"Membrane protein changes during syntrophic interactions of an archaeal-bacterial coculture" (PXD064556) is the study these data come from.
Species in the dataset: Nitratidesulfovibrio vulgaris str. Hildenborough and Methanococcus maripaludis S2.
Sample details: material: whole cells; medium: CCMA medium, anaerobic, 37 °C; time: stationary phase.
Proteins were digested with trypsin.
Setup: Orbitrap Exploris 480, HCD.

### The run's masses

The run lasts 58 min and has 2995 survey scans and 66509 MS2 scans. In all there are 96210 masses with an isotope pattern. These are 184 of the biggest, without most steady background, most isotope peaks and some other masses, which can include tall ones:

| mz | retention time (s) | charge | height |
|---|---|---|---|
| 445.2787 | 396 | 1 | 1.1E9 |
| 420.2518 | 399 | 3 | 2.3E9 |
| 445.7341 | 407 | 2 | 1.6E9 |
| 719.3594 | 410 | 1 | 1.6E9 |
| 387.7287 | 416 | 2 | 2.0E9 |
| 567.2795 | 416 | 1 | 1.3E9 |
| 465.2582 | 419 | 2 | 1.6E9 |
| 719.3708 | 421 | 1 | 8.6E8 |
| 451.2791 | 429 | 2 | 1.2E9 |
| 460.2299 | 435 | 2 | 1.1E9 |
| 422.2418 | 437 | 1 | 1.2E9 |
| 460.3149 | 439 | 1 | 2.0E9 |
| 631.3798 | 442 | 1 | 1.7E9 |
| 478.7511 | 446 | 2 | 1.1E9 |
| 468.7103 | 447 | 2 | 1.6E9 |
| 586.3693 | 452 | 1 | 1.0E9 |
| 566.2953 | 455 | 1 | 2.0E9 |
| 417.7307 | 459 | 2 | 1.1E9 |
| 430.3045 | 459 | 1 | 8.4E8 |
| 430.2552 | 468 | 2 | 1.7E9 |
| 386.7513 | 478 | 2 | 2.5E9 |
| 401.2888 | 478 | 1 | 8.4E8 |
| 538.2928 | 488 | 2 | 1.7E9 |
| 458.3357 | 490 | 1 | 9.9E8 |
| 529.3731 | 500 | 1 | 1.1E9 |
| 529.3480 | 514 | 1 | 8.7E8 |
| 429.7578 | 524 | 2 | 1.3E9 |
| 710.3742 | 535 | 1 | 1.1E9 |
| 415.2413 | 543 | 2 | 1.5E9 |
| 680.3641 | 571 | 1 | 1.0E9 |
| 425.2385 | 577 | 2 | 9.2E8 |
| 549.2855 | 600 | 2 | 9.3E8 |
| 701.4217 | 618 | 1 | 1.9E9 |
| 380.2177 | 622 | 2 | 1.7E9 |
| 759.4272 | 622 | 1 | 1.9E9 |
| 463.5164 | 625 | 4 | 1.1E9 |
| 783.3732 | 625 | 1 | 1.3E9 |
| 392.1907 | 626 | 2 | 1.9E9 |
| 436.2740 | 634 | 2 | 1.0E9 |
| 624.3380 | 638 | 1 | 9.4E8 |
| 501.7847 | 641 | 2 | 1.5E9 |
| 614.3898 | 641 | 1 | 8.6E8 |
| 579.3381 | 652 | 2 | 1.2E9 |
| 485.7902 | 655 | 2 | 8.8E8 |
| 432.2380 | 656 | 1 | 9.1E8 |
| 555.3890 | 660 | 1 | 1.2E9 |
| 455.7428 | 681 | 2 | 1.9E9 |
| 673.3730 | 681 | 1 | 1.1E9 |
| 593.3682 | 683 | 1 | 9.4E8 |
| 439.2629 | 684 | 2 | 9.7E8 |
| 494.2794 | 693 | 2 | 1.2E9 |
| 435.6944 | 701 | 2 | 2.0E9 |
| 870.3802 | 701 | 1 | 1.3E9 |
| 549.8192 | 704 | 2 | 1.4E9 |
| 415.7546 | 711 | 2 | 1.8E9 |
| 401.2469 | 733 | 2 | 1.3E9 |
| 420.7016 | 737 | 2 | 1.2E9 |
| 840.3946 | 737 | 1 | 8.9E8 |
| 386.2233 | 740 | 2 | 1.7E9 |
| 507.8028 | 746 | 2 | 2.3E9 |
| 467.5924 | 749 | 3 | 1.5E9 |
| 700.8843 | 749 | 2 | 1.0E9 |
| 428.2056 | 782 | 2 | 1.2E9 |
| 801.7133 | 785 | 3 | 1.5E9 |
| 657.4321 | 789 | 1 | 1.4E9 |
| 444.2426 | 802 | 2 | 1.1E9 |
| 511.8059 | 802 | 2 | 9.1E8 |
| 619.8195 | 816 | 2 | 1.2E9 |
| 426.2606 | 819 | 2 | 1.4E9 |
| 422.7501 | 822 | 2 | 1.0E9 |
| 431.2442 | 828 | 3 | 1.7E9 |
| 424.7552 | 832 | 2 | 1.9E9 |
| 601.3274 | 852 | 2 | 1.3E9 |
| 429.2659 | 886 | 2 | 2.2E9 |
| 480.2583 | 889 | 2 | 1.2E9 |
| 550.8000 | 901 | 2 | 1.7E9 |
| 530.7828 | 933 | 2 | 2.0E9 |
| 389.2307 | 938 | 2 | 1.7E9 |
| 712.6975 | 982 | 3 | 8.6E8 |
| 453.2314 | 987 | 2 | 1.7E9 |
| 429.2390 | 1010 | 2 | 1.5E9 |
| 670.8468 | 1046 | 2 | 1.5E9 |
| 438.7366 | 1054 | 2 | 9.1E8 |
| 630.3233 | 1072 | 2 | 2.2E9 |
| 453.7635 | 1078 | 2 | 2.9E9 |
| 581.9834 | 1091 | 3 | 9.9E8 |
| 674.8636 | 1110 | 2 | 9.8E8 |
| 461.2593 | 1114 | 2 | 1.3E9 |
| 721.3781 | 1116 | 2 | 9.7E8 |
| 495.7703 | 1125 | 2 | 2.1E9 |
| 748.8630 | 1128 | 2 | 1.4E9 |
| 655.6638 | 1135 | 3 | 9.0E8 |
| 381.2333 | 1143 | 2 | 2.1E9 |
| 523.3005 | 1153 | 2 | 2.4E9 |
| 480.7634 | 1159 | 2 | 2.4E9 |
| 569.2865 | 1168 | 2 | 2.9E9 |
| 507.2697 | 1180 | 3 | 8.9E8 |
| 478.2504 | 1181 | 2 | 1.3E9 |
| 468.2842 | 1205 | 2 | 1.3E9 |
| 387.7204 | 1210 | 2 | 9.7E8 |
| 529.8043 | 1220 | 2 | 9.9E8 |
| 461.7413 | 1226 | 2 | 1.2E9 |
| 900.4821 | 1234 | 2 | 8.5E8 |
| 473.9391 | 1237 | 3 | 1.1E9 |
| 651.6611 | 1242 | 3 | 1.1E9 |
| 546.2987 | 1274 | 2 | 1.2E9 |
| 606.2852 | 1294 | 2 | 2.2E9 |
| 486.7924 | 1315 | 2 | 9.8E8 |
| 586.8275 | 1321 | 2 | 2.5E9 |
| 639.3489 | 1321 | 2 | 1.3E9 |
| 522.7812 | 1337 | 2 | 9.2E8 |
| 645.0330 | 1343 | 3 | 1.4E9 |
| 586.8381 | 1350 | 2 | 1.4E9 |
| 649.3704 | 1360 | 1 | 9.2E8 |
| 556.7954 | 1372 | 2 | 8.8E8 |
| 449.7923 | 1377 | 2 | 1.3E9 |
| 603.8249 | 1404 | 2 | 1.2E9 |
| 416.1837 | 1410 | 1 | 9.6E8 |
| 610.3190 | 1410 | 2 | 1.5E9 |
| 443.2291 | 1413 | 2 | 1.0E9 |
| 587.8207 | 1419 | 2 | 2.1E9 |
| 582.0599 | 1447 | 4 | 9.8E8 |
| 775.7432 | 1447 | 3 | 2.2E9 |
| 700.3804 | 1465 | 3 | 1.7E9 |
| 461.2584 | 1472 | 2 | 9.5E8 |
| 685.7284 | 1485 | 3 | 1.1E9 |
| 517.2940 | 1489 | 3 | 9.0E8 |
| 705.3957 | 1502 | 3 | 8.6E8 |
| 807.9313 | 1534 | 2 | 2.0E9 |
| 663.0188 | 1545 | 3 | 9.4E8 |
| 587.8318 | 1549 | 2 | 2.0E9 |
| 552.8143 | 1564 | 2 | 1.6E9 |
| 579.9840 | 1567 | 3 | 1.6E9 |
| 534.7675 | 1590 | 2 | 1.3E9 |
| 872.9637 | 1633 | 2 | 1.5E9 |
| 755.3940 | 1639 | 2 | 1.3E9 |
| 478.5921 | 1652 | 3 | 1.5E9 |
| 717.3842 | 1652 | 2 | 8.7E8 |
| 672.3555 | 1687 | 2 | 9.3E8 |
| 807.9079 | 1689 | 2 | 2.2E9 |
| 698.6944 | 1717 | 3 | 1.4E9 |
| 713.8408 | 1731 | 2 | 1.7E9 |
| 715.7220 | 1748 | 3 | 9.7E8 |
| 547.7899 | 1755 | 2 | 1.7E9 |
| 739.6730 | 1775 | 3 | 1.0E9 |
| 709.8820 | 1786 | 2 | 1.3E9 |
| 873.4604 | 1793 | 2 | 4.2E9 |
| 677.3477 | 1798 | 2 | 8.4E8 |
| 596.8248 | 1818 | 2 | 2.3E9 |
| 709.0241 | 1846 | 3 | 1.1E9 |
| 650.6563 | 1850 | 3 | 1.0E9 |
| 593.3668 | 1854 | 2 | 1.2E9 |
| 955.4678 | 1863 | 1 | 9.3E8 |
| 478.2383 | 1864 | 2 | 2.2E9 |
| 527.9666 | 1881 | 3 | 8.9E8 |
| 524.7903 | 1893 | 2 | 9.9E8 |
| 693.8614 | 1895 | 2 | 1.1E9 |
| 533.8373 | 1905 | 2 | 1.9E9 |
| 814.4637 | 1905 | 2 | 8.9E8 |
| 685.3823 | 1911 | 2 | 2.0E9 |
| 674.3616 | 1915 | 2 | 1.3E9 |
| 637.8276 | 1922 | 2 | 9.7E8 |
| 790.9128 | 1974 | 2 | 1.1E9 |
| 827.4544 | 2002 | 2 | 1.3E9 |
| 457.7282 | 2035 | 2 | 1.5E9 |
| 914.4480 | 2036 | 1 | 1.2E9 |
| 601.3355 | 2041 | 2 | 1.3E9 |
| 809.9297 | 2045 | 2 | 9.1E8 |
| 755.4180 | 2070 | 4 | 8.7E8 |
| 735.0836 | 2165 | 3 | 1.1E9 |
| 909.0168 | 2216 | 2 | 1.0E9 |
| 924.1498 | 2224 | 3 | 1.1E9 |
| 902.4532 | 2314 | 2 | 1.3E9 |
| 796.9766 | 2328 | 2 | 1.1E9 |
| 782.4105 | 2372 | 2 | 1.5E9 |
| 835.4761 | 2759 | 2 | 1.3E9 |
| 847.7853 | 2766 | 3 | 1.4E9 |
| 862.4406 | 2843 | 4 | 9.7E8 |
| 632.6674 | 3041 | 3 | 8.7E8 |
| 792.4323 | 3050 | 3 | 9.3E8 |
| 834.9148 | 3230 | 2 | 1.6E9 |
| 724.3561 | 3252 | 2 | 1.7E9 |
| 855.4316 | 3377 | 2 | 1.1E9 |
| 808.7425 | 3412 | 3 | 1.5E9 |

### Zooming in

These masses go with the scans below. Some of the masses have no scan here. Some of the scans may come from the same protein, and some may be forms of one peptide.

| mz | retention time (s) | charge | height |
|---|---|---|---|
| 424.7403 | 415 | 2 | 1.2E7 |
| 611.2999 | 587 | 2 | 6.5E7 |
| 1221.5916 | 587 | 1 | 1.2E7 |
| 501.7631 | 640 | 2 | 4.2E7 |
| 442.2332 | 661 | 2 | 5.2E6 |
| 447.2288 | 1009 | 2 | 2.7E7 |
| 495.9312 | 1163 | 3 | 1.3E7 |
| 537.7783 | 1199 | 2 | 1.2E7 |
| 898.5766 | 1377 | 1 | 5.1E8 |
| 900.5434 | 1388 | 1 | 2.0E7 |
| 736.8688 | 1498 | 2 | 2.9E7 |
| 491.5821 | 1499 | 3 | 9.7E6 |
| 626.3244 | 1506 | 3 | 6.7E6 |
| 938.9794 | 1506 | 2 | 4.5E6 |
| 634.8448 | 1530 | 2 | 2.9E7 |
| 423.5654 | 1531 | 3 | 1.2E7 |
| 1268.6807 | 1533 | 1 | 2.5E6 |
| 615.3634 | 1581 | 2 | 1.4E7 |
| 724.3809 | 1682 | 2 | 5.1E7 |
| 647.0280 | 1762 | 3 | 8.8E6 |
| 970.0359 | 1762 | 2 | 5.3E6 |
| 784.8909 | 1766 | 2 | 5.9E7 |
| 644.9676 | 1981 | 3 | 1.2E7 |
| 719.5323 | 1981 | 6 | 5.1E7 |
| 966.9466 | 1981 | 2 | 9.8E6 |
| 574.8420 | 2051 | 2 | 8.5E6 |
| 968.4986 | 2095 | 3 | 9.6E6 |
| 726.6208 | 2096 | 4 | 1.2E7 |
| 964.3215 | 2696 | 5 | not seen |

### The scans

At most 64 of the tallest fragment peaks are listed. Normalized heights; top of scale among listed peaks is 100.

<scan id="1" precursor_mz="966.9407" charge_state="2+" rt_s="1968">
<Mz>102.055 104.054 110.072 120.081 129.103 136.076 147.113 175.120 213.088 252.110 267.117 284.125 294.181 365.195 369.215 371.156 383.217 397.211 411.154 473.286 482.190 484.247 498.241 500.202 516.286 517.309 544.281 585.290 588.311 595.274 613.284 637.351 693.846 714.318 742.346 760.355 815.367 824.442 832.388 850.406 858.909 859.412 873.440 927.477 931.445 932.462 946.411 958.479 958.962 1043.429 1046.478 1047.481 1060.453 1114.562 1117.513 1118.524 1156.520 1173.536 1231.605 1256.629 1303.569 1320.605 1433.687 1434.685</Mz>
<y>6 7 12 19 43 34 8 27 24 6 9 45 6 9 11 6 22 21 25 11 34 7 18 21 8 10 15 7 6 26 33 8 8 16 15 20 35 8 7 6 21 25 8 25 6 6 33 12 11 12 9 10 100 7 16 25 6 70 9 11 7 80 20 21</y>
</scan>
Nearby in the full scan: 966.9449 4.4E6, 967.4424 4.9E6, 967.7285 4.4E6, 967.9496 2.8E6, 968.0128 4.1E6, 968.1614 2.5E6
Sequences that fit:
1) ESPDALFINMTTDDAHR (confidence 0.99)
From: Uncharacterized protein (DVU_1986, Q72AK6, Nitratidesulfovibrio vulgaris)
Matched peaks: {"1060.453": "y9", "1173.536": "y10", "284.125": "internal PDA", "815.367": "y7", "482.190": "b5-H2O", "946.411": "y8", "613.284": "b6", "175.120": "y1", "595.274": "b6-H2O", "859.412": "y15(2+) M+1", "411.154": "b4-H2O", "1118.524": "b10", "213.088": "internal PD", "383.217": "y3", "1434.685": "y12 M+1", "500.202": "b5", "397.211": "internal PDAL", "858.909": "y15(2+)", "1433.687": "y12", "760.355": "b7", "120.081": "immonium F", "498.241": "y4", "714.318": "y6", "742.346": "b7-H2O", "544.281": "internal PDALF", "110.072": "immonium H", "1043.429": "y9-NH3", "873.440": "b8", "585.290": "a6", "104.054": "immonium M", "371.156": "internal SPDA", "102.055": "a1", "1156.520": "y10-NH3"}

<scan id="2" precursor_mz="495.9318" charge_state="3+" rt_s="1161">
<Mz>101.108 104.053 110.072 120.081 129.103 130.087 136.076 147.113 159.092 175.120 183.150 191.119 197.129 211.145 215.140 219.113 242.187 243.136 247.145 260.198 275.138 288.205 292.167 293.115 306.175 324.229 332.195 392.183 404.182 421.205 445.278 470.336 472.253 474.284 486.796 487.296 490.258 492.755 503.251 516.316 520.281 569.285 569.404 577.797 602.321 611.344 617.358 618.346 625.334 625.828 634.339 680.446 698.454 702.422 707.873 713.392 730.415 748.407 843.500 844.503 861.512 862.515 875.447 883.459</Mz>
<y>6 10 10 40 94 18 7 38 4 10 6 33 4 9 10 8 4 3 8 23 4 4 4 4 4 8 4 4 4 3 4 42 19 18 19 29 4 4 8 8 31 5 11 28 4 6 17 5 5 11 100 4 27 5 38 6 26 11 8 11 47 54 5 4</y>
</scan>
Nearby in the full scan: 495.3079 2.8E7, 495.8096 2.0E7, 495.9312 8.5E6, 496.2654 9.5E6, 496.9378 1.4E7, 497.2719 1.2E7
Sequences that fit:
1) AFIDRGQSHWIR (confidence 0.99)
From: Iron-sulfur flavoprotein, putative (DVU_2767, Q727T7, Nitratidesulfovibrio vulgaris)
Matched peaks: {"634.339": "y10(2+)", "120.081": "immonium F", "707.873": "y11(2+)", "191.119": "a2", "520.281": "y8(2+)", "577.797": "y9(2+)", "472.253": "y11(3+)", "474.284": "y3", "625.828": "y10-NH3(2+)", "175.120": "y1", "110.072": "immonium H", "219.113": "b2", "611.344": "y4", "625.334": "y10-H2O(2+)", "569.285": "y9-NH3(2+)", "875.447": "b8", "288.205": "y2", "332.195": "b3", "883.459": "y7", "490.258": "p-NH3(3+)", "306.175": "y4(2+)", "159.092": "immonium W"}
Probably mixed in: KYEVPIIK (2+, m/z 495.31): y1 147.113, y2 260.198, b2 292.167, y4 470.336, y5 569.404, b6 730.415, b7 843.500, y7 861.512

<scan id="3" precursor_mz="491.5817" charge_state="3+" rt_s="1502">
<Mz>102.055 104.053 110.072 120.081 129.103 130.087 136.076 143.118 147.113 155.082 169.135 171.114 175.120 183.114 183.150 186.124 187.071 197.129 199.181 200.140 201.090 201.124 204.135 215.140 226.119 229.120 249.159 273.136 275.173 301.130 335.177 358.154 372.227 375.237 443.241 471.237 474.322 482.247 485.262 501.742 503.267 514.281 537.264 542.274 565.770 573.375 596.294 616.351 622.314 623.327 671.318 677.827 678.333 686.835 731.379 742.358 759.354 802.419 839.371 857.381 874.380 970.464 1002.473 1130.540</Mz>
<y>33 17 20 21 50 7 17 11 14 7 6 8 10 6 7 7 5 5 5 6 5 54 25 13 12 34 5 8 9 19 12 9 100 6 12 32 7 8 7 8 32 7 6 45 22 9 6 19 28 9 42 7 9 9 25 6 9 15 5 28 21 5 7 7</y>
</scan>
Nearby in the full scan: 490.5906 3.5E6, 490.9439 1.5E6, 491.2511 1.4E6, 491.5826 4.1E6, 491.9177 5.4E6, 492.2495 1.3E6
Sequences that fit:
1) HYGLAEADLMPGAK (confidence 0.99)
From: Uncharacterized protein (DVU_1986, Q72AK6, Nitratidesulfovibrio vulgaris)
Matched peaks: {"372.227": "y4", "201.124": "y2-NH3", "129.103": "y1-H2O", "542.274": "b5", "671.318": "b6", "229.120": "internal DL", "102.055": "immonium E", "471.237": "b4", "503.267": "y5", "857.381": "b8", "731.379": "y7", "110.072": "immonium H", "301.130": "b2", "616.351": "y6", "104.053": "immonium M", "136.076": "immonium Y", "802.419": "y8", "147.113": "y1", "443.241": "a4", "226.119": "internal PGA", "143.118": "internal GL-CO", "275.173": "y3", "358.154": "b3", "171.114": "internal GL", "273.136": "a2", "130.087": "y1-NH3", "514.281": "a5", "155.082": "internal PG", "200.140": "y2-H2O", "742.358": "b7", "970.464": "b9", "201.090": "internal AE", "839.371": "b8-H2O", "187.071": "internal AD"}

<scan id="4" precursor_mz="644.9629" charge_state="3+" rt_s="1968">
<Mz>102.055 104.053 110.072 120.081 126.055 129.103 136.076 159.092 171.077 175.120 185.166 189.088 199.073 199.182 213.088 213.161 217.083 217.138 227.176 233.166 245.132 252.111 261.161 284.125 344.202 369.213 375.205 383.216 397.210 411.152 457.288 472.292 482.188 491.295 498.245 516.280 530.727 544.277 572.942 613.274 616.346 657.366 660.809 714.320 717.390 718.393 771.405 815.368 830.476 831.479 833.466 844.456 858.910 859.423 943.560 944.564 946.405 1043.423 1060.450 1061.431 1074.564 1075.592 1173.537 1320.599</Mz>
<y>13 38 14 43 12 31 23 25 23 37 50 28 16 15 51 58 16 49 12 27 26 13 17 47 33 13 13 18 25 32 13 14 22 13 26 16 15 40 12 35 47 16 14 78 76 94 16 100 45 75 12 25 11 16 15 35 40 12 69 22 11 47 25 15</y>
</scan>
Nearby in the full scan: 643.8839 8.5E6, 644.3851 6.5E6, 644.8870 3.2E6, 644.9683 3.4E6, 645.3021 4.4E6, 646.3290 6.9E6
The same neutral mass as scan 1, at another charge and at about the same time. Shared peaks include scan 1's y3, y4, y6, y7, y8, y9, y10 and y15(2+).
Sequences that fit:
1) ESPDALFINMTTDDAHR (confidence 0.99)
From: Uncharacterized protein (DVU_1986, Q72AK6, Nitratidesulfovibrio vulgaris)
Matched peaks: {"815.368": "y7", "714.320": "y6", "1060.450": "y9", "284.125": "internal PDA", "120.081": "immonium F", "946.405": "y8", "544.277": "internal PDALF", "104.053": "immonium M", "175.120": "y1", "411.152": "b4-H2O", "189.088": "a2", "498.245": "y4", "397.210": "internal PDAL", "1173.537": "y10", "482.188": "b5-H2O", "383.216": "y3", "217.083": "b2", "657.366": "internal PDALFI", "199.073": "b2-H2O", "530.727": "y9(2+)", "110.072": "immonium H", "660.809": "y11(2+)", "102.055": "a1", "375.205": "internal FIN", "1043.423": "y9-NH3", "572.942": "y15(3+)", "858.910": "y15(2+)"}

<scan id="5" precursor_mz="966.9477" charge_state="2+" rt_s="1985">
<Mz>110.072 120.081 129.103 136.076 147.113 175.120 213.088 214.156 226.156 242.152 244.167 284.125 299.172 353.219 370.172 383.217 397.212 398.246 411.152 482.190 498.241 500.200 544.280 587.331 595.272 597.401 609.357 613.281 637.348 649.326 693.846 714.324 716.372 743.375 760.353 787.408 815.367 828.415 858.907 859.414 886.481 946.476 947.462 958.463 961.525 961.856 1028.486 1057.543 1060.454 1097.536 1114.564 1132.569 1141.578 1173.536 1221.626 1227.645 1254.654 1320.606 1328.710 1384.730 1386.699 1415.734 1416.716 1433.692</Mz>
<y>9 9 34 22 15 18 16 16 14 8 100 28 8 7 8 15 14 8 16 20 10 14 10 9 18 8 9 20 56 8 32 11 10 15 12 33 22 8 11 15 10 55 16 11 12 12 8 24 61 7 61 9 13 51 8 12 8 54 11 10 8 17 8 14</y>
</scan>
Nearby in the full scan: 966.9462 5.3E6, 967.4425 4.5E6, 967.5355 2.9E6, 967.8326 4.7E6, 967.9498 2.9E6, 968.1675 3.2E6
The same neutral mass as scan 4, in a different charge state and at about the same time. The peaks in common include that scan's y1, y3, y4, y6, y7, y9, y10 and y15(2+).
Sequences that fit:
1) ESPDALFINMTTDDAHR (confidence 0.99)
From: Uncharacterized protein (DVU_1986, Q72AK6, Nitratidesulfovibrio vulgaris)
Matched peaks: {"1060.454": "y9", "1320.606": "b12", "1173.536": "y10", "284.125": "internal PDA", "815.367": "y7", "482.190": "b5-H2O", "613.281": "b6", "595.272": "b6-H2O", "175.120": "y1", "411.152": "b4-H2O", "859.414": "y15(2+) M+1", "383.217": "y3", "500.200": "b5", "1433.692": "y12", "397.212": "internal PDAL", "760.353": "b7", "714.324": "y6", "858.907": "y15(2+)", "498.241": "y4", "544.280": "internal PDALF", "110.072": "immonium H", "120.081": "immonium F"}

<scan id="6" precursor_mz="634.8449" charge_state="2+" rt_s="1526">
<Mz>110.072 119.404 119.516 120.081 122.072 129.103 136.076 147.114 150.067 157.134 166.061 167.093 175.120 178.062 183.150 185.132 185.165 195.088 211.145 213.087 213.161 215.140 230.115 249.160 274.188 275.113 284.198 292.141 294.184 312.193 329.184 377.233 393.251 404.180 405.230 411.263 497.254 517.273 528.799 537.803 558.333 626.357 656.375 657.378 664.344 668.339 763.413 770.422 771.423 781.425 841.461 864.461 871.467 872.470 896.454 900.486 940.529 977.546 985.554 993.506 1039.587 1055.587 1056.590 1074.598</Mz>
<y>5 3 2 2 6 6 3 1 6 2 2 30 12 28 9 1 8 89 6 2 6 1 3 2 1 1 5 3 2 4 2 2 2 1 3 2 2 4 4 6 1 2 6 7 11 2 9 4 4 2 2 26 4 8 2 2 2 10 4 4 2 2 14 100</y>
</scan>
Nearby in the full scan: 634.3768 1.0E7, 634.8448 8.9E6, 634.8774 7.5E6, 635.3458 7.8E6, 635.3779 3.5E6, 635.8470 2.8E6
Sequences that fit:
1) GHPLTVFLNDR (confidence 0.99)
From: Uncharacterized protein (DVU_1986, Q72AK6, Nitratidesulfovibrio vulgaris)
Matched peaks: {"1074.598": "y9", "195.088": "b2", "167.093": "a2", "864.461": "y7", "1056.590": "y9-H2O", "175.120": "y1", "664.344": "y5", "977.546": "y8", "183.150": "internal PL-CO", "763.413": "y6", "211.145": "internal PL", "537.803": "y9(2+)", "110.072": "immonium H", "312.193": "internal PLT", "517.273": "y4", "528.799": "y9-H2O(2+)", "292.141": "b3", "405.230": "b4", "120.081": "immonium F", "294.184": "internal PLT-H2O", "377.233": "a4", "411.263": "internal PLTV", "215.140": "internal LT", "558.333": "internal PLTVF"}
Probably mixed in: VIALTNPGVEVR (2+, m/z 634.38): b2 213.161, y2 274.188, b3 284.198, y6 656.375, y7 770.422, y8 871.467, y10 1055.587

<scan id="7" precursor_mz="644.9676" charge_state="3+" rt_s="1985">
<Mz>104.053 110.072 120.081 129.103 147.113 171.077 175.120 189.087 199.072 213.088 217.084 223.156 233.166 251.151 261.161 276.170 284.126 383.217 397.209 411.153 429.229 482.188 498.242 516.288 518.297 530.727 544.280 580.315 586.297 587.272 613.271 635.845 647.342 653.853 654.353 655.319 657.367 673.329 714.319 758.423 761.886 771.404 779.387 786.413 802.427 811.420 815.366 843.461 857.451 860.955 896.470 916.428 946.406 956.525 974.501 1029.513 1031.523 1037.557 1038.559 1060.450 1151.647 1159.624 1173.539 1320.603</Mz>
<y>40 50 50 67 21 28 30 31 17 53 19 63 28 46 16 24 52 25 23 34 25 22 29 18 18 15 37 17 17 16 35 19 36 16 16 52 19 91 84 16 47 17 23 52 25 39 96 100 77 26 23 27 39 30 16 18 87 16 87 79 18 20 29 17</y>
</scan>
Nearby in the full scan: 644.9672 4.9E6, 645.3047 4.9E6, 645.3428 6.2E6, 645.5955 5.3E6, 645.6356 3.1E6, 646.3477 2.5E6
Same neutral mass as scan 5, in a different charge state and at about the same time. Recurring here: scan 5's b12, y1, y3, y4, y6, y7, y9 and y10.
Sequences that fit:
1) ESPDALFINMTTDDAHR (confidence 0.99)
From: Uncharacterized protein (DVU_1986, Q72AK6, Nitratidesulfovibrio vulgaris)
Matched peaks: {"815.366": "y7", "714.319": "y6", "1060.450": "y9", "284.126": "internal PDA", "110.072": "immonium H", "120.081": "immonium F", "104.053": "immonium M", "946.406": "y8", "544.280": "internal PDALF", "411.153": "b4-H2O", "189.087": "a2", "175.120": "y1", "1173.539": "y10", "498.242": "y4", "383.217": "y3", "397.209": "internal PDAL", "482.188": "b5-H2O", "657.367": "internal PDALFI", "217.084": "b2", "199.072": "b2-H2O", "1320.603": "b12", "587.272": "y10(2+)", "530.727": "y9(2+)"}

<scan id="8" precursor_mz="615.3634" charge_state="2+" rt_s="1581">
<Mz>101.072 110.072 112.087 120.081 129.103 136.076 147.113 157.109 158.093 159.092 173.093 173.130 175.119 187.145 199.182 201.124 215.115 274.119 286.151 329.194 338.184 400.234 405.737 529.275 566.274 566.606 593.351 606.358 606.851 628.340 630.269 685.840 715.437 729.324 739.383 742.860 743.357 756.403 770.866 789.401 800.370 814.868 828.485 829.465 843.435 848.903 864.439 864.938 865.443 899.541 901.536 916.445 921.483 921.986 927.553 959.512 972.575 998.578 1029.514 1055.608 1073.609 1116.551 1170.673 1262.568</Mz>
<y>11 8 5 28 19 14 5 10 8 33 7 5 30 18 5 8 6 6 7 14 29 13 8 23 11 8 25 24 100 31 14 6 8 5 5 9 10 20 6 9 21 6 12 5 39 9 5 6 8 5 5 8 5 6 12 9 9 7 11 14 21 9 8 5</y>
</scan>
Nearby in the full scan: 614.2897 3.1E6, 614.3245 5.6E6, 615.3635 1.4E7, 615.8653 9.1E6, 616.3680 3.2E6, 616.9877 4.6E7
Sequences that fit:
1) RTAWVTLVAGR (confidence 0.99)
From: Iron-sulfur flavoprotein, putative (DVU_2767, Q727T7, Nitratidesulfovibrio vulgaris)
Matched peaks: {"606.851": "p-NH3(2+)", "159.092": "immonium W", "175.119": "y1", "606.358": "p-H2O(2+)", "1073.609": "y10", "329.194": "b3", "1055.608": "b10", "927.553": "b8", "828.485": "b7", "157.109": "y1-H2O", "972.575": "y9", "715.437": "y7", "158.093": "y1-NH3", "405.737": "b7-H2O(2+)", "286.151": "y3-NH3", "998.578": "b9", "215.115": "y2-NH3", "901.536": "y8", "112.087": "immonium R-NH3"}
Probably mixed in: LSWSQVEAPGR (2+, m/z 615.32): b2 201.124, y4 400.234, y5 529.275, y7 756.403, y8 843.435, y9 1029.514, y10 1116.551

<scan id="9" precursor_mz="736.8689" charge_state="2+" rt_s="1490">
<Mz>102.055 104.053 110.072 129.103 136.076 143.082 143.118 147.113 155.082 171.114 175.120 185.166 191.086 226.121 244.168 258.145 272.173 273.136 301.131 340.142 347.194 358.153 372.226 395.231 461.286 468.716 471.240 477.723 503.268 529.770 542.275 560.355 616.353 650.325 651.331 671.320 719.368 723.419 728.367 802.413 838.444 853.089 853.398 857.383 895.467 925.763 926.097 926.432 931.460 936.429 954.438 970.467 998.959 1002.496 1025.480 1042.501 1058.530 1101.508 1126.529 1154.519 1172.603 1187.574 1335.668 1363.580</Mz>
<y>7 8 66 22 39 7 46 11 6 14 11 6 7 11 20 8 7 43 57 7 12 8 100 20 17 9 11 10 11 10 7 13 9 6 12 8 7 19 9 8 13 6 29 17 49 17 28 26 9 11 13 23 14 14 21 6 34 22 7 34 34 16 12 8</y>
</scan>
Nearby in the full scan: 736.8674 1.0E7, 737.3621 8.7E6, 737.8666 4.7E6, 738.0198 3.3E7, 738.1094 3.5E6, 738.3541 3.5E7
The same neutral mass as scan 3, at another charge and at about the same time. Shared peaks include scan 3's b6, b8, b9, y1, y4, y5, y6 and y8.
Sequences that fit:
1) HYGLAEADLMPGAK (confidence 0.99)
From: Uncharacterized protein (DVU_1986, Q72AK6, Nitratidesulfovibrio vulgaris)
Matched peaks: {"372.226": "y4", "110.072": "immonium H", "301.131": "b2", "143.118": "internal GL-CO", "273.136": "a2", "136.076": "immonium Y", "1172.603": "y12", "970.467": "b9", "1101.508": "b10", "129.103": "y1-H2O", "857.383": "b8", "1002.496": "y10", "171.114": "internal GL", "1335.668": "y13", "503.268": "y5", "226.121": "internal PGA", "471.240": "b4", "147.113": "y1", "616.353": "y6", "931.460": "y9", "358.153": "b3", "802.413": "y8", "104.053": "immonium M", "258.145": "y3-NH3", "671.320": "b6", "542.275": "b5", "102.055": "immonium E", "340.142": "b3-H2O", "155.082": "internal PG"}

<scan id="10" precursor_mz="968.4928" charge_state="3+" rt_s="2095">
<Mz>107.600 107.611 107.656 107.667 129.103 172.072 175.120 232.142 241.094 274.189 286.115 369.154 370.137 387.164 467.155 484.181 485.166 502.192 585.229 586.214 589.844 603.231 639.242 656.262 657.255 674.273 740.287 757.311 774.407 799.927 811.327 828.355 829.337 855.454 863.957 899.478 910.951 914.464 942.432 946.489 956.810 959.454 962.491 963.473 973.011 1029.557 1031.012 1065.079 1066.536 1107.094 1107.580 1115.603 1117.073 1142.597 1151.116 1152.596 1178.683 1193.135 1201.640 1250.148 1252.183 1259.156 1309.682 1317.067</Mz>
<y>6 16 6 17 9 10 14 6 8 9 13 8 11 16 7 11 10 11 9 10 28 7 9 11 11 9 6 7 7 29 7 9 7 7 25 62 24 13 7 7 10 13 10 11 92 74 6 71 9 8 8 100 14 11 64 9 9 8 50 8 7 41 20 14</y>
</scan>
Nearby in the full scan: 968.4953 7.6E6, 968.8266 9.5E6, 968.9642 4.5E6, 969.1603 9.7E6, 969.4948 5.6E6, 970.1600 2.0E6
Sequences that fit:
1) GGGNTDTATALFAQGFTDAGGRIEVAHLR (confidence 0.99)
From: Iron-sulfur flavoprotein, putative (DVU_2767, Q727T7, Nitratidesulfovibrio vulgaris)
Matched peaks: {"1115.603": "y21(2+)", "973.011": "y18(2+)", "1029.557": "y19(2+)", "1065.079": "y20(2+)", "1151.116": "y22(2+)", "899.478": "y17(2+)", "1201.640": "y23(2+)", "1259.156": "y24(2+)", "799.927": "y15(2+)", "589.844": "y11(2+)", "863.957": "y16(2+)", "1309.682": "y25(2+)", "387.164": "b5", "175.120": "y1", "959.454": "b11", "286.115": "b4", "657.255": "b8-NH3", "502.192": "b6", "656.262": "b8-H2O", "1142.597": "y22-NH3(2+)", "484.181": "b6-H2O", "370.137": "b5-NH3", "962.491": "p-H2O(3+)", "586.214": "b7-NH3", "485.166": "b6-NH3", "172.072": "b3", "1178.683": "y11", "674.273": "b8", "585.229": "b7-H2O", "828.355": "b10-H2O", "369.154": "b5-H2O", "1250.148": "y24-H2O(2+)", "1193.135": "y23-NH3(2+)", "757.311": "b9-H2O", "829.337": "b10-NH3"}

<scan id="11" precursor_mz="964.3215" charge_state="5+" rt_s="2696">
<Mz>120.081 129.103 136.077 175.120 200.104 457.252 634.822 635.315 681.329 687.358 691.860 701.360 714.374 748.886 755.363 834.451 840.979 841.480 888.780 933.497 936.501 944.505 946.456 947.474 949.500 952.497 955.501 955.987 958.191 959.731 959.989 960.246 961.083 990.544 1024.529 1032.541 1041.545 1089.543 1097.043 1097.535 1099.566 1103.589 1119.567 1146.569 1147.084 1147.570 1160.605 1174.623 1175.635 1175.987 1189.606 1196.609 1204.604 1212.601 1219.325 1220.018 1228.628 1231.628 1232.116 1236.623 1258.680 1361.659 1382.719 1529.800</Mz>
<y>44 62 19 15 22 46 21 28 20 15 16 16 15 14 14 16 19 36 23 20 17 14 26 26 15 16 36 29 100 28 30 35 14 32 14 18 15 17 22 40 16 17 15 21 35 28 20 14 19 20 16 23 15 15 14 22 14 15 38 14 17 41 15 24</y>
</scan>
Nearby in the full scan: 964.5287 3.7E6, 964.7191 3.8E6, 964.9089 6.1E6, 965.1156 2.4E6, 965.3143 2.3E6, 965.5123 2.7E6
Sequences that fit: no reliable match

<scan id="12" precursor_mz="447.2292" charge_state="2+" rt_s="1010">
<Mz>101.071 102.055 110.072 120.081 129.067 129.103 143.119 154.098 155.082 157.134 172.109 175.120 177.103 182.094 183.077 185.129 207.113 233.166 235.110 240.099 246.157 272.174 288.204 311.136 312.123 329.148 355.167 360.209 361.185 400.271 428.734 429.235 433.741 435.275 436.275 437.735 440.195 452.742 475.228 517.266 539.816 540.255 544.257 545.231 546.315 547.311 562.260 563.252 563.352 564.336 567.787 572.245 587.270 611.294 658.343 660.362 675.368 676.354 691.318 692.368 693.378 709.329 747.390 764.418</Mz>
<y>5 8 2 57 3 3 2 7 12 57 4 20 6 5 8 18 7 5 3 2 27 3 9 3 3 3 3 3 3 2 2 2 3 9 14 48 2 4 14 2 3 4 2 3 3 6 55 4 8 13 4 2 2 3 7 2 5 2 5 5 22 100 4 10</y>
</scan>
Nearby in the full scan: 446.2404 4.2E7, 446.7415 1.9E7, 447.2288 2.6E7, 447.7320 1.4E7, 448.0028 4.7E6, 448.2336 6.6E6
Sequences that fit:
1) ALFSNDAR (confidence 0.99)
From: Uncharacterized protein (DVU_1986, Q72AK6, Nitratidesulfovibrio vulgaris)
Matched peaks: {"709.329": "y6", "157.134": "a2", "120.081": "immonium F", "562.260": "y5", "246.157": "y2", "175.120": "y1", "185.129": "b2", "475.228": "y4", "207.113": "internal FS-CO", "691.318": "y6-H2O", "235.110": "internal FS", "355.167": "y6(2+)", "361.185": "y3", "545.231": "y5-NH3"}

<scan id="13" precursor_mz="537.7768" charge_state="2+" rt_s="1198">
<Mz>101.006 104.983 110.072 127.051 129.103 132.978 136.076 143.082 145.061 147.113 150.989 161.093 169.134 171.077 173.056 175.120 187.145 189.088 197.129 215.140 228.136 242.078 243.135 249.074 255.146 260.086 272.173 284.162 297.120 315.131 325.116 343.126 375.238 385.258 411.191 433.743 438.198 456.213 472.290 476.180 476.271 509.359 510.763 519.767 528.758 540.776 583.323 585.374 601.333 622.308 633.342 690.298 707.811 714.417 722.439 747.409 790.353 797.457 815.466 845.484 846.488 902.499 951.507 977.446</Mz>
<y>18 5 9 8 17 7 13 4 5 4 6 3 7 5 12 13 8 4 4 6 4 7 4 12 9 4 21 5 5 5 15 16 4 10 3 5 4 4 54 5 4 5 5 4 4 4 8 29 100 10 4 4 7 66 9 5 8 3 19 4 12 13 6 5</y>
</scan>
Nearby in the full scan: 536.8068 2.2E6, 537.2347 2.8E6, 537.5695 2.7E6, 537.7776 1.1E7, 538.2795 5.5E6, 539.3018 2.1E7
Sequences that fit:
1) GDSTLESLPR (confidence 0.99)
From: Iron-sulfur flavoprotein, putative (DVU_2767, Q727T7, Nitratidesulfovibrio vulgaris)
Matched peaks: {"601.333": "y5", "714.417": "y6", "472.290": "y4", "272.173": "y2", "815.466": "y7", "343.126": "b4-H2O", "175.120": "y1", "902.499": "y8", "173.056": "b2", "385.258": "y3", "255.146": "y2-NH3", "583.323": "y5-H2O", "187.145": "internal TL-CO", "242.078": "b3-H2O", "215.140": "internal TL", "145.061": "a2", "171.077": "internal ST-H2O", "456.213": "b5-H2O", "260.086": "b3", "243.135": "internal LE", "690.298": "b7", "197.129": "internal TL-H2O", "189.088": "internal ST", "161.093": "internal ST-CO", "797.457": "y7-H2O"}

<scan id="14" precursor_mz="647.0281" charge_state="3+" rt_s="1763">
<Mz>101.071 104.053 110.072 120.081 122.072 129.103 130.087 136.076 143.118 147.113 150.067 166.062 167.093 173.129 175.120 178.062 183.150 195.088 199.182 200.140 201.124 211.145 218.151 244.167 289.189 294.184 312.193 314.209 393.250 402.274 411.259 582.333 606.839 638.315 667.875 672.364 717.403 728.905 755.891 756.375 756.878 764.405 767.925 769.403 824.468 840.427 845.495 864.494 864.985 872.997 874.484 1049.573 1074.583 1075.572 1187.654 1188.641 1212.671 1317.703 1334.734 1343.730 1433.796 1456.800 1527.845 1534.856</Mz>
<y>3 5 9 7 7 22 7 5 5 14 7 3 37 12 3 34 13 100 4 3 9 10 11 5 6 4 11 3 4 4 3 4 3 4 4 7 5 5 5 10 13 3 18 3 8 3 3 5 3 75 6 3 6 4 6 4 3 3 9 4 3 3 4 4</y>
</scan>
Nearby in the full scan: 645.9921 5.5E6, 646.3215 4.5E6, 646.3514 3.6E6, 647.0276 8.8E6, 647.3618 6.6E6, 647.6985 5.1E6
Relative to scan 6, the neutral mass is about 670.39 Da heavier. Recurring here: scan 6's b2. Moved by the same mass: that scan's y1 to 845.495 (y8 here), y4 to 1187.654 (y11 here), y5 to 1334.734 (y12 here), y6 to 1433.796 (y13 here), y7 to 1534.856 (y14 here).
Sequences that fit:
1) GHPLTVFLNDRGVMLAAK (confidence 0.99)
From: Uncharacterized protein (DVU_1986, Q72AK6, Nitratidesulfovibrio vulgaris)
Matched peaks: {"195.088": "b2", "872.997": "y16(2+)", "167.093": "a2", "129.103": "y1-H2O", "767.925": "y14(2+)", "147.113": "y1", "183.150": "internal PL-CO", "218.151": "y2", "312.193": "internal PLT", "211.145": "internal PL", "110.072": "immonium H", "201.124": "y2-NH3", "1334.734": "y12", "824.468": "y15(2+)", "130.087": "y1-NH3", "120.081": "immonium F", "289.189": "y3", "1187.654": "y11", "1074.583": "y10", "717.403": "y13(2+)", "104.053": "immonium M", "864.494": "y16-NH3(2+)", "1534.856": "y14", "294.184": "internal PLT-H2O", "582.333": "y16(3+)", "402.274": "y4", "667.875": "y12(2+)", "845.495": "y8", "411.259": "internal PLTV", "769.403": "b14(2+)", "1317.703": "y12-NH3", "1433.796": "y13", "200.140": "y2-H2O", "314.209": "internal LTV"}

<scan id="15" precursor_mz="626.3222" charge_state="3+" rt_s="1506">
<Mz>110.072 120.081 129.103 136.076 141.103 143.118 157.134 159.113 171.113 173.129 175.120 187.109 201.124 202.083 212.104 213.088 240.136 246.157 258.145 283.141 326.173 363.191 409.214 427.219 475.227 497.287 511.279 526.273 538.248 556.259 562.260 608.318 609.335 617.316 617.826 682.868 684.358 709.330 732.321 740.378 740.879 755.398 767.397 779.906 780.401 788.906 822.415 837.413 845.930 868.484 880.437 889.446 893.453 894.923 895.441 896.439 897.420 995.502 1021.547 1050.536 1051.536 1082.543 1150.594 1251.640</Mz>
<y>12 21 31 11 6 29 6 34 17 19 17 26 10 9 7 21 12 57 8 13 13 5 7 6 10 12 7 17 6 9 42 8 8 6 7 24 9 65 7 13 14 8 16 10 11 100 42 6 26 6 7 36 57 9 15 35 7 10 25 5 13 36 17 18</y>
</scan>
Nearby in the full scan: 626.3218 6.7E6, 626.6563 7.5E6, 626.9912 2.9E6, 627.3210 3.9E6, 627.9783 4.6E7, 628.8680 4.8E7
Against scan 12, this peptide measures about 983.50 Da heavier. Recurring here: scan 12's y1, y2, y4, y5 and y6.
Sequences that fit:
1) VSNPDLTEKALFSNDAR (confidence 0.99)
From: Uncharacterized protein (DVU_1986, Q72AK6, Nitratidesulfovibrio vulgaris)
Matched peaks: {"788.906": "y14(2+)", "709.330": "y6", "246.157": "y2", "893.453": "y8", "822.415": "y7", "562.260": "y5", "889.446": "y16(2+)", "159.113": "a2", "845.930": "y15(2+)", "187.109": "b2", "1021.547": "y9", "682.868": "y12(2+)", "213.088": "internal PD", "120.081": "immonium F", "1251.640": "y11", "1150.594": "y10", "175.120": "y1", "526.273": "y14(3+)", "740.879": "y13(2+) M+1", "326.173": "internal PDL", "283.141": "b3-H2O", "740.378": "y13(2+)", "240.136": "internal EK-H2O", "780.401": "y14-H2O(2+) M+1", "475.227": "y4", "779.906": "y14-H2O(2+)", "202.083": "internal SN", "684.358": "internal PDLTEK", "258.145": "internal EK", "511.279": "y9(2+)", "212.104": "internal NP", "880.437": "y16-H2O(2+)", "837.413": "y15-NH3(2+)", "617.316": "y11-H2O(2+)", "427.219": "internal PDLT"}

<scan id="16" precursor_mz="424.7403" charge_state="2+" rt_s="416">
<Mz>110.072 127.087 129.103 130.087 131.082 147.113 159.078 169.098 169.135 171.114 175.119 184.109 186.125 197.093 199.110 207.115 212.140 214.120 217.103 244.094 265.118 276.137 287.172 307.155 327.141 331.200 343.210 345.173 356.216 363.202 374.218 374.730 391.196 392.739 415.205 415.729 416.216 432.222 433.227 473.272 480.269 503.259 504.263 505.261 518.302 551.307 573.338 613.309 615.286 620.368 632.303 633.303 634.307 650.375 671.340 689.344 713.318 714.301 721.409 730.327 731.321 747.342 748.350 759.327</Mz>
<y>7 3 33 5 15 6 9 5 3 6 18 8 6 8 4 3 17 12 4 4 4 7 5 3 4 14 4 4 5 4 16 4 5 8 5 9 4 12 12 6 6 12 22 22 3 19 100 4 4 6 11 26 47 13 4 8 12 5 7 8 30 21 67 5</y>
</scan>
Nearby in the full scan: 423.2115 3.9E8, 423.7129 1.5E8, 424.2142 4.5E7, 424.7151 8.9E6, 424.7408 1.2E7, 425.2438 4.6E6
Sequences that fit:
1) TPVAHPAR (confidence 0.90)
From: Iron-sulfur flavoprotein, putative (DVU_2767, Q727T7, Nitratidesulfovibrio vulgaris)
Matched peaks: {"551.307": "y5", "175.119": "y1", "374.218": "y7(2+)", "650.375": "y6", "110.072": "immonium H", "480.269": "y4", "171.114": "a2", "199.110": "b2", "343.210": "y3"}

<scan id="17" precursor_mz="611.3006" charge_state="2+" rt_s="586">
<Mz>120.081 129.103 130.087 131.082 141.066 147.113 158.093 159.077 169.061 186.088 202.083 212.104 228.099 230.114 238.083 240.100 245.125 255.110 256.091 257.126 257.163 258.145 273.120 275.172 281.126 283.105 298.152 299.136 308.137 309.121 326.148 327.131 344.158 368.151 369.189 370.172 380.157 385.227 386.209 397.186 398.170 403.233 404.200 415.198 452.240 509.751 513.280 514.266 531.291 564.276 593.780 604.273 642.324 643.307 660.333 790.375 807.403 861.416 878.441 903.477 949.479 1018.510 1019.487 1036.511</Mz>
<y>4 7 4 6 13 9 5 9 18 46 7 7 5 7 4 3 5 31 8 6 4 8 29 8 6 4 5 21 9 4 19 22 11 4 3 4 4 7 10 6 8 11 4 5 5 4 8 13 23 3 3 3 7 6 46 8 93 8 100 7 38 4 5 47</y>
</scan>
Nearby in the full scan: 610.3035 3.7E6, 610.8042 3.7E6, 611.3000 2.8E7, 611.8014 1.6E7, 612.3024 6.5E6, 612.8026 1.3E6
Sequences that fit:
1) ANSAAFEQQQK (confidence 0.99)
From: Uncharacterized protein (DVU_1986, Q72AK6, Nitratidesulfovibrio vulgaris)
Matched peaks: {"878.441": "y7", "807.403": "y6", "1036.511": "y9", "660.333": "y5", "186.088": "b2", "949.479": "y8", "255.110": "b3-H2O", "273.120": "b3", "531.291": "y4", "327.131": "b4-NH3", "326.148": "b4-H2O", "169.061": "b2-NH3", "141.066": "internal SA-H2O", "514.266": "y4-NH3", "344.158": "b4", "403.233": "y3", "386.209": "y3-NH3", "147.113": "y1", "159.077": "internal SA", "256.091": "b3-NH3", "861.416": "y7-NH3", "790.375": "y6-NH3", "275.172": "y2", "398.170": "b5-NH3", "258.145": "y2-NH3", "513.280": "y4-H2O", "230.114": "internal SAA", "642.324": "y5-H2O", "212.104": "internal SAA-H2O", "202.083": "internal NS", "129.103": "y1-H2O", "257.126": "internal QQ", "643.307": "y5-NH3", "397.186": "b5-H2O", "131.082": "internal SA-CO", "158.093": "a2", "1019.487": "y9-NH3", "415.198": "b5", "245.125": "a3", "257.163": "y2-H2O", "120.081": "immonium F", "509.751": "y9-H2O(2+)", "130.087": "y1-NH3"}

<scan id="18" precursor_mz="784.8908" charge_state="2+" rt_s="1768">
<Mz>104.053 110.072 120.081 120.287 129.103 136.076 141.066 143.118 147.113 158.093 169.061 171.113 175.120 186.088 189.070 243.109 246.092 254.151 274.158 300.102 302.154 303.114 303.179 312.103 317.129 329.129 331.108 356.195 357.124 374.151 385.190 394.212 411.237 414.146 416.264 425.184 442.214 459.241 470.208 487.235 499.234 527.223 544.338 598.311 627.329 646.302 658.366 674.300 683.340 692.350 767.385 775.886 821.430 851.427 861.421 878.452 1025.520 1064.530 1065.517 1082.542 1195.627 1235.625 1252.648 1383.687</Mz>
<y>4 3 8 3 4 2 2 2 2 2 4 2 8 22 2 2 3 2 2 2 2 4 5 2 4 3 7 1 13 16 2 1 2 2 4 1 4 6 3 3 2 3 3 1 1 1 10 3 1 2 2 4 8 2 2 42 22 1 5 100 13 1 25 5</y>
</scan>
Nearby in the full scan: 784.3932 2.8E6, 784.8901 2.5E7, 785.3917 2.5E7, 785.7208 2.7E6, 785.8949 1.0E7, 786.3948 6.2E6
Sequences that fit:
1) ANMGIGFGYNQLQR (confidence 0.98)
From: Uncharacterized protein (DVU_1986, Q72AK6, Nitratidesulfovibrio vulgaris)
Matched peaks: {"1082.542": "y9", "878.452": "y7", "1252.648": "y11", "1025.520": "y8", "186.088": "b2", "374.151": "b4", "1195.627": "y10", "357.124": "b4-NH3", "658.366": "y5", "821.430": "y6", "120.081": "immonium F", "175.120": "y1", "459.241": "a5", "303.179": "y2", "1383.687": "y12", "1065.517": "y9-NH3", "416.264": "y3", "169.061": "b2-NH3", "104.053": "immonium M", "303.114": "internal NMG", "775.886": "p-H2O(2+)", "317.129": "b3", "487.235": "b5", "246.092": "internal NM", "674.300": "b7-NH3", "470.208": "b5-NH3", "189.070": "internal MG", "143.118": "internal GI-CO", "861.421": "y7-NH3", "243.109": "internal NQ", "136.076": "immonium Y", "300.102": "b3-NH3", "302.154": "internal MGI", "692.350": "y12(2+)", "158.093": "a2", "171.113": "internal GI", "425.184": "internal GFGY", "598.311": "y10(2+)", "1235.625": "y11-NH3", "356.195": "internal NQL"}

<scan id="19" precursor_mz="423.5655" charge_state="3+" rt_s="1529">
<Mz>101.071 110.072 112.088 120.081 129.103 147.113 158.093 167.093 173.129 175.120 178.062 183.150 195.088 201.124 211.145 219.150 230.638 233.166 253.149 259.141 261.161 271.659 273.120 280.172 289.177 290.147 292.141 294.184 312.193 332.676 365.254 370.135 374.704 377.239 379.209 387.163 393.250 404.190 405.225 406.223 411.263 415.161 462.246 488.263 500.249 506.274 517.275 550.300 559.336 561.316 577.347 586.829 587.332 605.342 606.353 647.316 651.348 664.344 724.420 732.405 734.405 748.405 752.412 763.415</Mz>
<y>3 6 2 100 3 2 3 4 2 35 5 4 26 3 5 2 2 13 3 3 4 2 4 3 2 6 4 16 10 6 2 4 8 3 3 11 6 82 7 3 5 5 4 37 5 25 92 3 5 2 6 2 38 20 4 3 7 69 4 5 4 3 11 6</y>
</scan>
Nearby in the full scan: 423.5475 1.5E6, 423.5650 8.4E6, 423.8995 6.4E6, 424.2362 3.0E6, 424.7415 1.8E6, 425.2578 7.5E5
The same neutral mass as scan 6, at another charge and at about the same time. Shared peaks include scan 6's b2, b3, b4, y1, y4, y5 and y6.
Sequences that fit:
1) GHPLTVFLNDR (confidence 0.99)
From: Uncharacterized protein (DVU_1986, Q72AK6, Nitratidesulfovibrio vulgaris)
Matched peaks: {"120.081": "immonium F", "517.275": "y4", "404.190": "y3", "664.344": "y5", "587.332": "b6-H2O", "488.263": "b5-H2O", "175.120": "y1", "195.088": "b2", "506.274": "b5", "605.342": "b6", "294.184": "internal PLT-H2O", "233.166": "internal FL-CO", "752.412": "b7", "387.163": "y3-NH3", "312.193": "internal PLT", "405.225": "b4", "110.072": "immonium H", "763.415": "y6", "290.147": "y2", "332.676": "y5(2+)", "577.347": "a6", "411.263": "internal PLTV", "500.249": "y4-NH3", "211.145": "internal PL", "724.420": "a7", "167.093": "a2", "292.141": "b3", "183.150": "internal PL-CO", "734.405": "b7-H2O", "261.161": "internal FL", "273.120": "y2-NH3", "647.316": "y5-NH3", "158.093": "y1-NH3", "259.141": "y4(2+)", "201.124": "internal TV", "173.129": "internal TV-CO", "112.088": "immonium R-NH3"}

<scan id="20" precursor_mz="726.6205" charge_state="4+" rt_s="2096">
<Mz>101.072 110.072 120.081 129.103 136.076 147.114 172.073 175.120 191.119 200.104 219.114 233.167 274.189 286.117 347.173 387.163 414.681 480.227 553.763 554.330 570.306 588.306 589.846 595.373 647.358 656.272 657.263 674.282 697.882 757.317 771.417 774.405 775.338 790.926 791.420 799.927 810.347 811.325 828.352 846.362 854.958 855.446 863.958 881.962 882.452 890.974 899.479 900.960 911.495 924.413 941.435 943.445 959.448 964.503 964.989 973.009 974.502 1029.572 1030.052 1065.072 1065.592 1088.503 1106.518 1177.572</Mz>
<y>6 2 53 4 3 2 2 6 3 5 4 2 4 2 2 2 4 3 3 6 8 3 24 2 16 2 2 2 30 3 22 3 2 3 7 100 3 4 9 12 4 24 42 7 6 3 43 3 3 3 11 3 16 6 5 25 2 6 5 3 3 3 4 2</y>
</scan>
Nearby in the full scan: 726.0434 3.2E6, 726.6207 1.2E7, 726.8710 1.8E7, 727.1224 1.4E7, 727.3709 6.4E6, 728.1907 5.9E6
Same neutral mass as scan 10, at another charge and at about the same time. Shared peaks include that scan's b11, y1, y11(2+), y15(2+), y16(2+), y17(2+), y18(2+) and y20(2+).
Sequences that fit:
1) GGGNTDTATALFAQGFTDAGGRIEVAHLR (confidence 0.99)
From: Iron-sulfur flavoprotein, putative (DVU_2767, Q727T7, Nitratidesulfovibrio vulgaris)
Matched peaks: {"799.927": "y15(2+)", "120.081": "immonium F", "899.479": "y17(2+)", "863.958": "y16(2+)", "697.882": "y13(2+)", "973.009": "y18(2+)", "589.846": "y11(2+)", "855.446": "y16-NH3(2+)", "771.417": "y14(2+)", "959.448": "b11", "647.358": "y12(2+)", "846.362": "b10", "941.435": "b11-H2O", "828.352": "b10-H2O", "791.420": "y15-NH3(2+)", "554.330": "y10(2+)", "175.120": "y1", "101.072": "immonium Q", "964.503": "y18-NH3(2+)", "200.104": "internal AQ", "219.114": "internal FA", "854.958": "y16-H2O(2+)", "1106.518": "b12", "890.974": "y17-NH3(2+)", "757.317": "b9-H2O", "191.119": "internal FA-CO", "1065.072": "y20(2+)", "790.926": "y15-H2O(2+)", "1088.503": "b12-H2O", "656.272": "b8-H2O", "110.072": "immonium H", "387.163": "b5", "347.173": "internal FAQ", "674.282": "b8", "172.073": "b3", "286.117": "b4", "595.373": "y5"}

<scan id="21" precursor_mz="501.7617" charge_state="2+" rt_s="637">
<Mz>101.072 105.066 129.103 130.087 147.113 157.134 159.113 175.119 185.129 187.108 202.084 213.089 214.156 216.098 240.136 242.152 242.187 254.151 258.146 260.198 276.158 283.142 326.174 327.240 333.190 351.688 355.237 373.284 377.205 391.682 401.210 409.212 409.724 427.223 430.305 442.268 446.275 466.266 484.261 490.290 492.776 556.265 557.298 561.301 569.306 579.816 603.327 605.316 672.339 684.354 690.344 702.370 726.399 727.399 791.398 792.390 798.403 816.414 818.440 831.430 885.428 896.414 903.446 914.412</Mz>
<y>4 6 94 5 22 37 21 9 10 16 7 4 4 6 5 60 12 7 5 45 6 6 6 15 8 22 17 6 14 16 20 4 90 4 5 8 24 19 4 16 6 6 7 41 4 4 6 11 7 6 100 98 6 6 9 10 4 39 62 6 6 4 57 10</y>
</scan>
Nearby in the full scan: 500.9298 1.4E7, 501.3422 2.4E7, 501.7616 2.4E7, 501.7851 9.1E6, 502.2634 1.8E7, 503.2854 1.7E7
Against scan 15, this peptide measures about 874.44 Da lighter. Shared peaks include scan 15's b2. Moved by the same mass, divided by the ion's charge: that scan's y9 to 147.113 (y1 here), y10 to 276.158 (y2 here), y11 to 377.205 (y3 here), y14(2+) to 351.688 (y6(2+) here).
Sequences that fit:
1) VSNPDLTEK (confidence 0.99)
From: Uncharacterized protein (DVU_1986, Q72AK6, Nitratidesulfovibrio vulgaris)
Matched peaks: {"702.370": "y6", "129.103": "y1-H2O", "903.446": "y8", "816.414": "y7", "351.688": "y6(2+)", "147.113": "y1", "159.113": "a2", "187.108": "b2", "490.290": "y4", "377.205": "y3", "605.316": "y5", "684.354": "y6-H2O", "885.428": "y8-H2O", "326.174": "internal PDL", "556.265": "internal PDLTE", "276.158": "y2", "283.142": "b3-H2O", "130.087": "y1-NH3", "258.146": "y2-H2O", "427.223": "internal PDLT", "798.403": "y7-H2O"}
Probably mixed in: ALKEDLASR (2+, m/z 501.79): y1 175.119, b2 185.129, y3 333.190, b4 442.268, y4 446.275, b5 557.298, y5 561.301, y6 690.344, y7 818.440

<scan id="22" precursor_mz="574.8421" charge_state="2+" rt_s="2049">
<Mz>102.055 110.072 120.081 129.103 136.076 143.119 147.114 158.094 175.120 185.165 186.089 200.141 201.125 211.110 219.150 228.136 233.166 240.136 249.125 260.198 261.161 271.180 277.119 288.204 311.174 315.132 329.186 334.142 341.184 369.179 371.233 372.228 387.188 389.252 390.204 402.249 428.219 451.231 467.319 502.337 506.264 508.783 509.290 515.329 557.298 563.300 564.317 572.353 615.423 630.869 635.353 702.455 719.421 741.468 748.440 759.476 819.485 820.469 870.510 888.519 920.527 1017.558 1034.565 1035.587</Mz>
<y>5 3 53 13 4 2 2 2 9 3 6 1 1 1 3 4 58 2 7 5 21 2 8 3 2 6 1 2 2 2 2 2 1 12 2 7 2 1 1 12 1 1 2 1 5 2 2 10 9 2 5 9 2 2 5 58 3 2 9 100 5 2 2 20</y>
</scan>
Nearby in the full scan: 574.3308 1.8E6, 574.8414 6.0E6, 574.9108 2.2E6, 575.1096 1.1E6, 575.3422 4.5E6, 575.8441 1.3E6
Sequences that fit:
1) LFEGSLITLR (confidence 0.99)
From: Iron-sulfur flavoprotein, putative (DVU_2767, Q727T7, Nitratidesulfovibrio vulgaris)
Matched peaks: {"888.519": "y8", "759.476": "y7", "233.166": "a2", "120.081": "immonium F", "261.161": "b2", "1035.587": "y9", "389.252": "y3", "502.337": "y4", "702.455": "y6", "175.120": "y1", "615.423": "y5", "870.510": "y8-H2O", "277.119": "internal FE", "249.125": "internal FE-CO", "102.055": "immonium E", "288.204": "y2", "390.204": "b3", "371.233": "y7-H2O(2+)", "741.468": "y7-H2O", "372.228": "y3-NH3", "158.094": "y1-NH3", "509.290": "y9-H2O(2+)", "271.180": "y2-NH3", "334.142": "internal FEG", "387.188": "internal EGSL", "201.125": "internal SL"}
Probably mixed in: INTALALFER (2+, m/z 574.33): b2 228.136, b3 329.186, y3 451.231, y4 564.317, y5 635.353, y6 748.440, y8 920.527, y9 1034.565

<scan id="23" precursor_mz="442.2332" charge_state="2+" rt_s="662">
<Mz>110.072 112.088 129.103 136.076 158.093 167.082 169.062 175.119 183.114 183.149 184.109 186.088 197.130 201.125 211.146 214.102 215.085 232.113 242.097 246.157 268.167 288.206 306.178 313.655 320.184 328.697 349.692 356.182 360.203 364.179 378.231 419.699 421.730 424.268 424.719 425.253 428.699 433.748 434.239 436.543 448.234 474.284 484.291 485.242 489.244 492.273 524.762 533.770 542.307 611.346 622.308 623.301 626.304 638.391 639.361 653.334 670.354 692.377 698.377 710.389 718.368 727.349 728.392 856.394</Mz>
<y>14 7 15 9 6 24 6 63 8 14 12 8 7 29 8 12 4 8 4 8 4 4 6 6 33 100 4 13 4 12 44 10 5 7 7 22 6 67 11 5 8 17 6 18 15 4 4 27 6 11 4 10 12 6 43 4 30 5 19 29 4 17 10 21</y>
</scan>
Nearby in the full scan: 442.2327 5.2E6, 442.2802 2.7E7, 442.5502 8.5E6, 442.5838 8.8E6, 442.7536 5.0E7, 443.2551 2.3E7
Compared with scan 2, the neutral mass is about 602.32 Da lighter. Recurring here: scan 2's y1, y2, y3, y4 and y4(2+).
Sequences that fit:
1) GQSHWIR (confidence 0.99)
From: Iron-sulfur flavoprotein, putative (DVU_2767, Q727T7, Nitratidesulfovibrio vulgaris)
Matched peaks: {"175.119": "y1", "698.377": "y5", "474.284": "y3", "110.072": "immonium H", "611.346": "y4", "186.088": "b2", "112.088": "immonium R-NH3", "306.178": "y4(2+)", "158.093": "a2", "169.062": "b2-NH3", "349.692": "y5(2+)", "288.206": "y2"}
Probably mixed in: QMPLETHENAR (3+, m/z 442.55): y2 246.157, y3 360.203, y4 489.244, y5 626.304, y6 727.349, y7 856.394

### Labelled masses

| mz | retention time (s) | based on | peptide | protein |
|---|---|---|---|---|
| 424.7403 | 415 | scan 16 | TPVAHPAR | Iron-sulfur flavoprotein, putative (Q727T7) |
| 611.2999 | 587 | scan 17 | ANSAAFEQQQK | Uncharacterized protein (Q72AK6) |
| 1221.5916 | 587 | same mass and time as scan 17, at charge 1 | ANSAAFEQQQK | Uncharacterized protein (Q72AK6) |
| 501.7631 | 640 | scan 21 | VSNPDLTEK | Uncharacterized protein (Q72AK6) |
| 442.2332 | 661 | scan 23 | GQSHWIR | Iron-sulfur flavoprotein, putative (Q727T7) |
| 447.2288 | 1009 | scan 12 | ALFSNDAR | Uncharacterized protein (Q72AK6) |
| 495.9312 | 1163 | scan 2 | AFIDRGQSHWIR | Iron-sulfur flavoprotein, putative (Q727T7) |
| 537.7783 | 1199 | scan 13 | GDSTLESLPR | Iron-sulfur flavoprotein, putative (Q727T7) |
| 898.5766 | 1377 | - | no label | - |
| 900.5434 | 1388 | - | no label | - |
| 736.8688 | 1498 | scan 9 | HYGLAEADLMPGAK | Uncharacterized protein (Q72AK6) |
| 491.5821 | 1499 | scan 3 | HYGLAEADLMPGAK | Uncharacterized protein (Q72AK6) |
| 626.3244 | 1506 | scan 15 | VSNPDLTEKALFSNDAR | Uncharacterized protein (Q72AK6) |
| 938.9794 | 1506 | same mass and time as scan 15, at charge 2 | VSNPDLTEKALFSNDAR | Uncharacterized protein (Q72AK6) |
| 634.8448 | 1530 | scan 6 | GHPLTVFLNDR | Uncharacterized protein (Q72AK6) |
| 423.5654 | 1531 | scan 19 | GHPLTVFLNDR | Uncharacterized protein (Q72AK6) |
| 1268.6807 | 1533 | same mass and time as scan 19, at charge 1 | GHPLTVFLNDR | Uncharacterized protein (Q72AK6) |
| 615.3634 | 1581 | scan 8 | RTAWVTLVAGR | Iron-sulfur flavoprotein, putative (Q727T7) |
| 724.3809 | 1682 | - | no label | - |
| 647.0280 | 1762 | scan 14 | GHPLTVFLNDRGVMLAAK | Uncharacterized protein (Q72AK6) |
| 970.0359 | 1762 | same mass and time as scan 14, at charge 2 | GHPLTVFLNDRGVMLAAK | Uncharacterized protein (Q72AK6) |
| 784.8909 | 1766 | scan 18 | ANMGIGFGYNQLQR | Uncharacterized protein (Q72AK6) |
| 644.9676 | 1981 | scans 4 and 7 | ESPDALFINMTTDDAHR | Uncharacterized protein (Q72AK6) |
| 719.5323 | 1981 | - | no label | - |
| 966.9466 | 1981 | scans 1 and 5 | ESPDALFINMTTDDAHR | Uncharacterized protein (Q72AK6) |
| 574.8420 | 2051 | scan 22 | LFEGSLITLR | Iron-sulfur flavoprotein, putative (Q727T7) |
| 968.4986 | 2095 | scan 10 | GGGNTDTATALFAQGFTDAGGRIEVAHLR | Iron-sulfur flavoprotein, putative (Q727T7) |
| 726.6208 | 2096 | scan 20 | GGGNTDTATALFAQGFTDAGGRIEVAHLR | Iron-sulfur flavoprotein, putative (Q727T7) |
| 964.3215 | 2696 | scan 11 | no label | - |

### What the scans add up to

- Scans 1, 3, 4, 5, 6, 7, 9, 12, 14, 15, 17, 18, 19 and 21: 9 peptides of Uncharacterized protein (DVU_1986, Q72AK6, Nitratidesulfovibrio vulgaris). These scans cover residues 29-88 and 109-139 of its 143 residues.
- Scans 2, 8, 10, 13, 16, 20, 22 and 23: 7 peptides of Iron-sulfur flavoprotein, putative (DVU_2767, Q727T7, Nitratidesulfovibrio vulgaris). These scans cover residues 2-9, 17-45, 104-115, 119-139 and 145-154 of its 204 residues.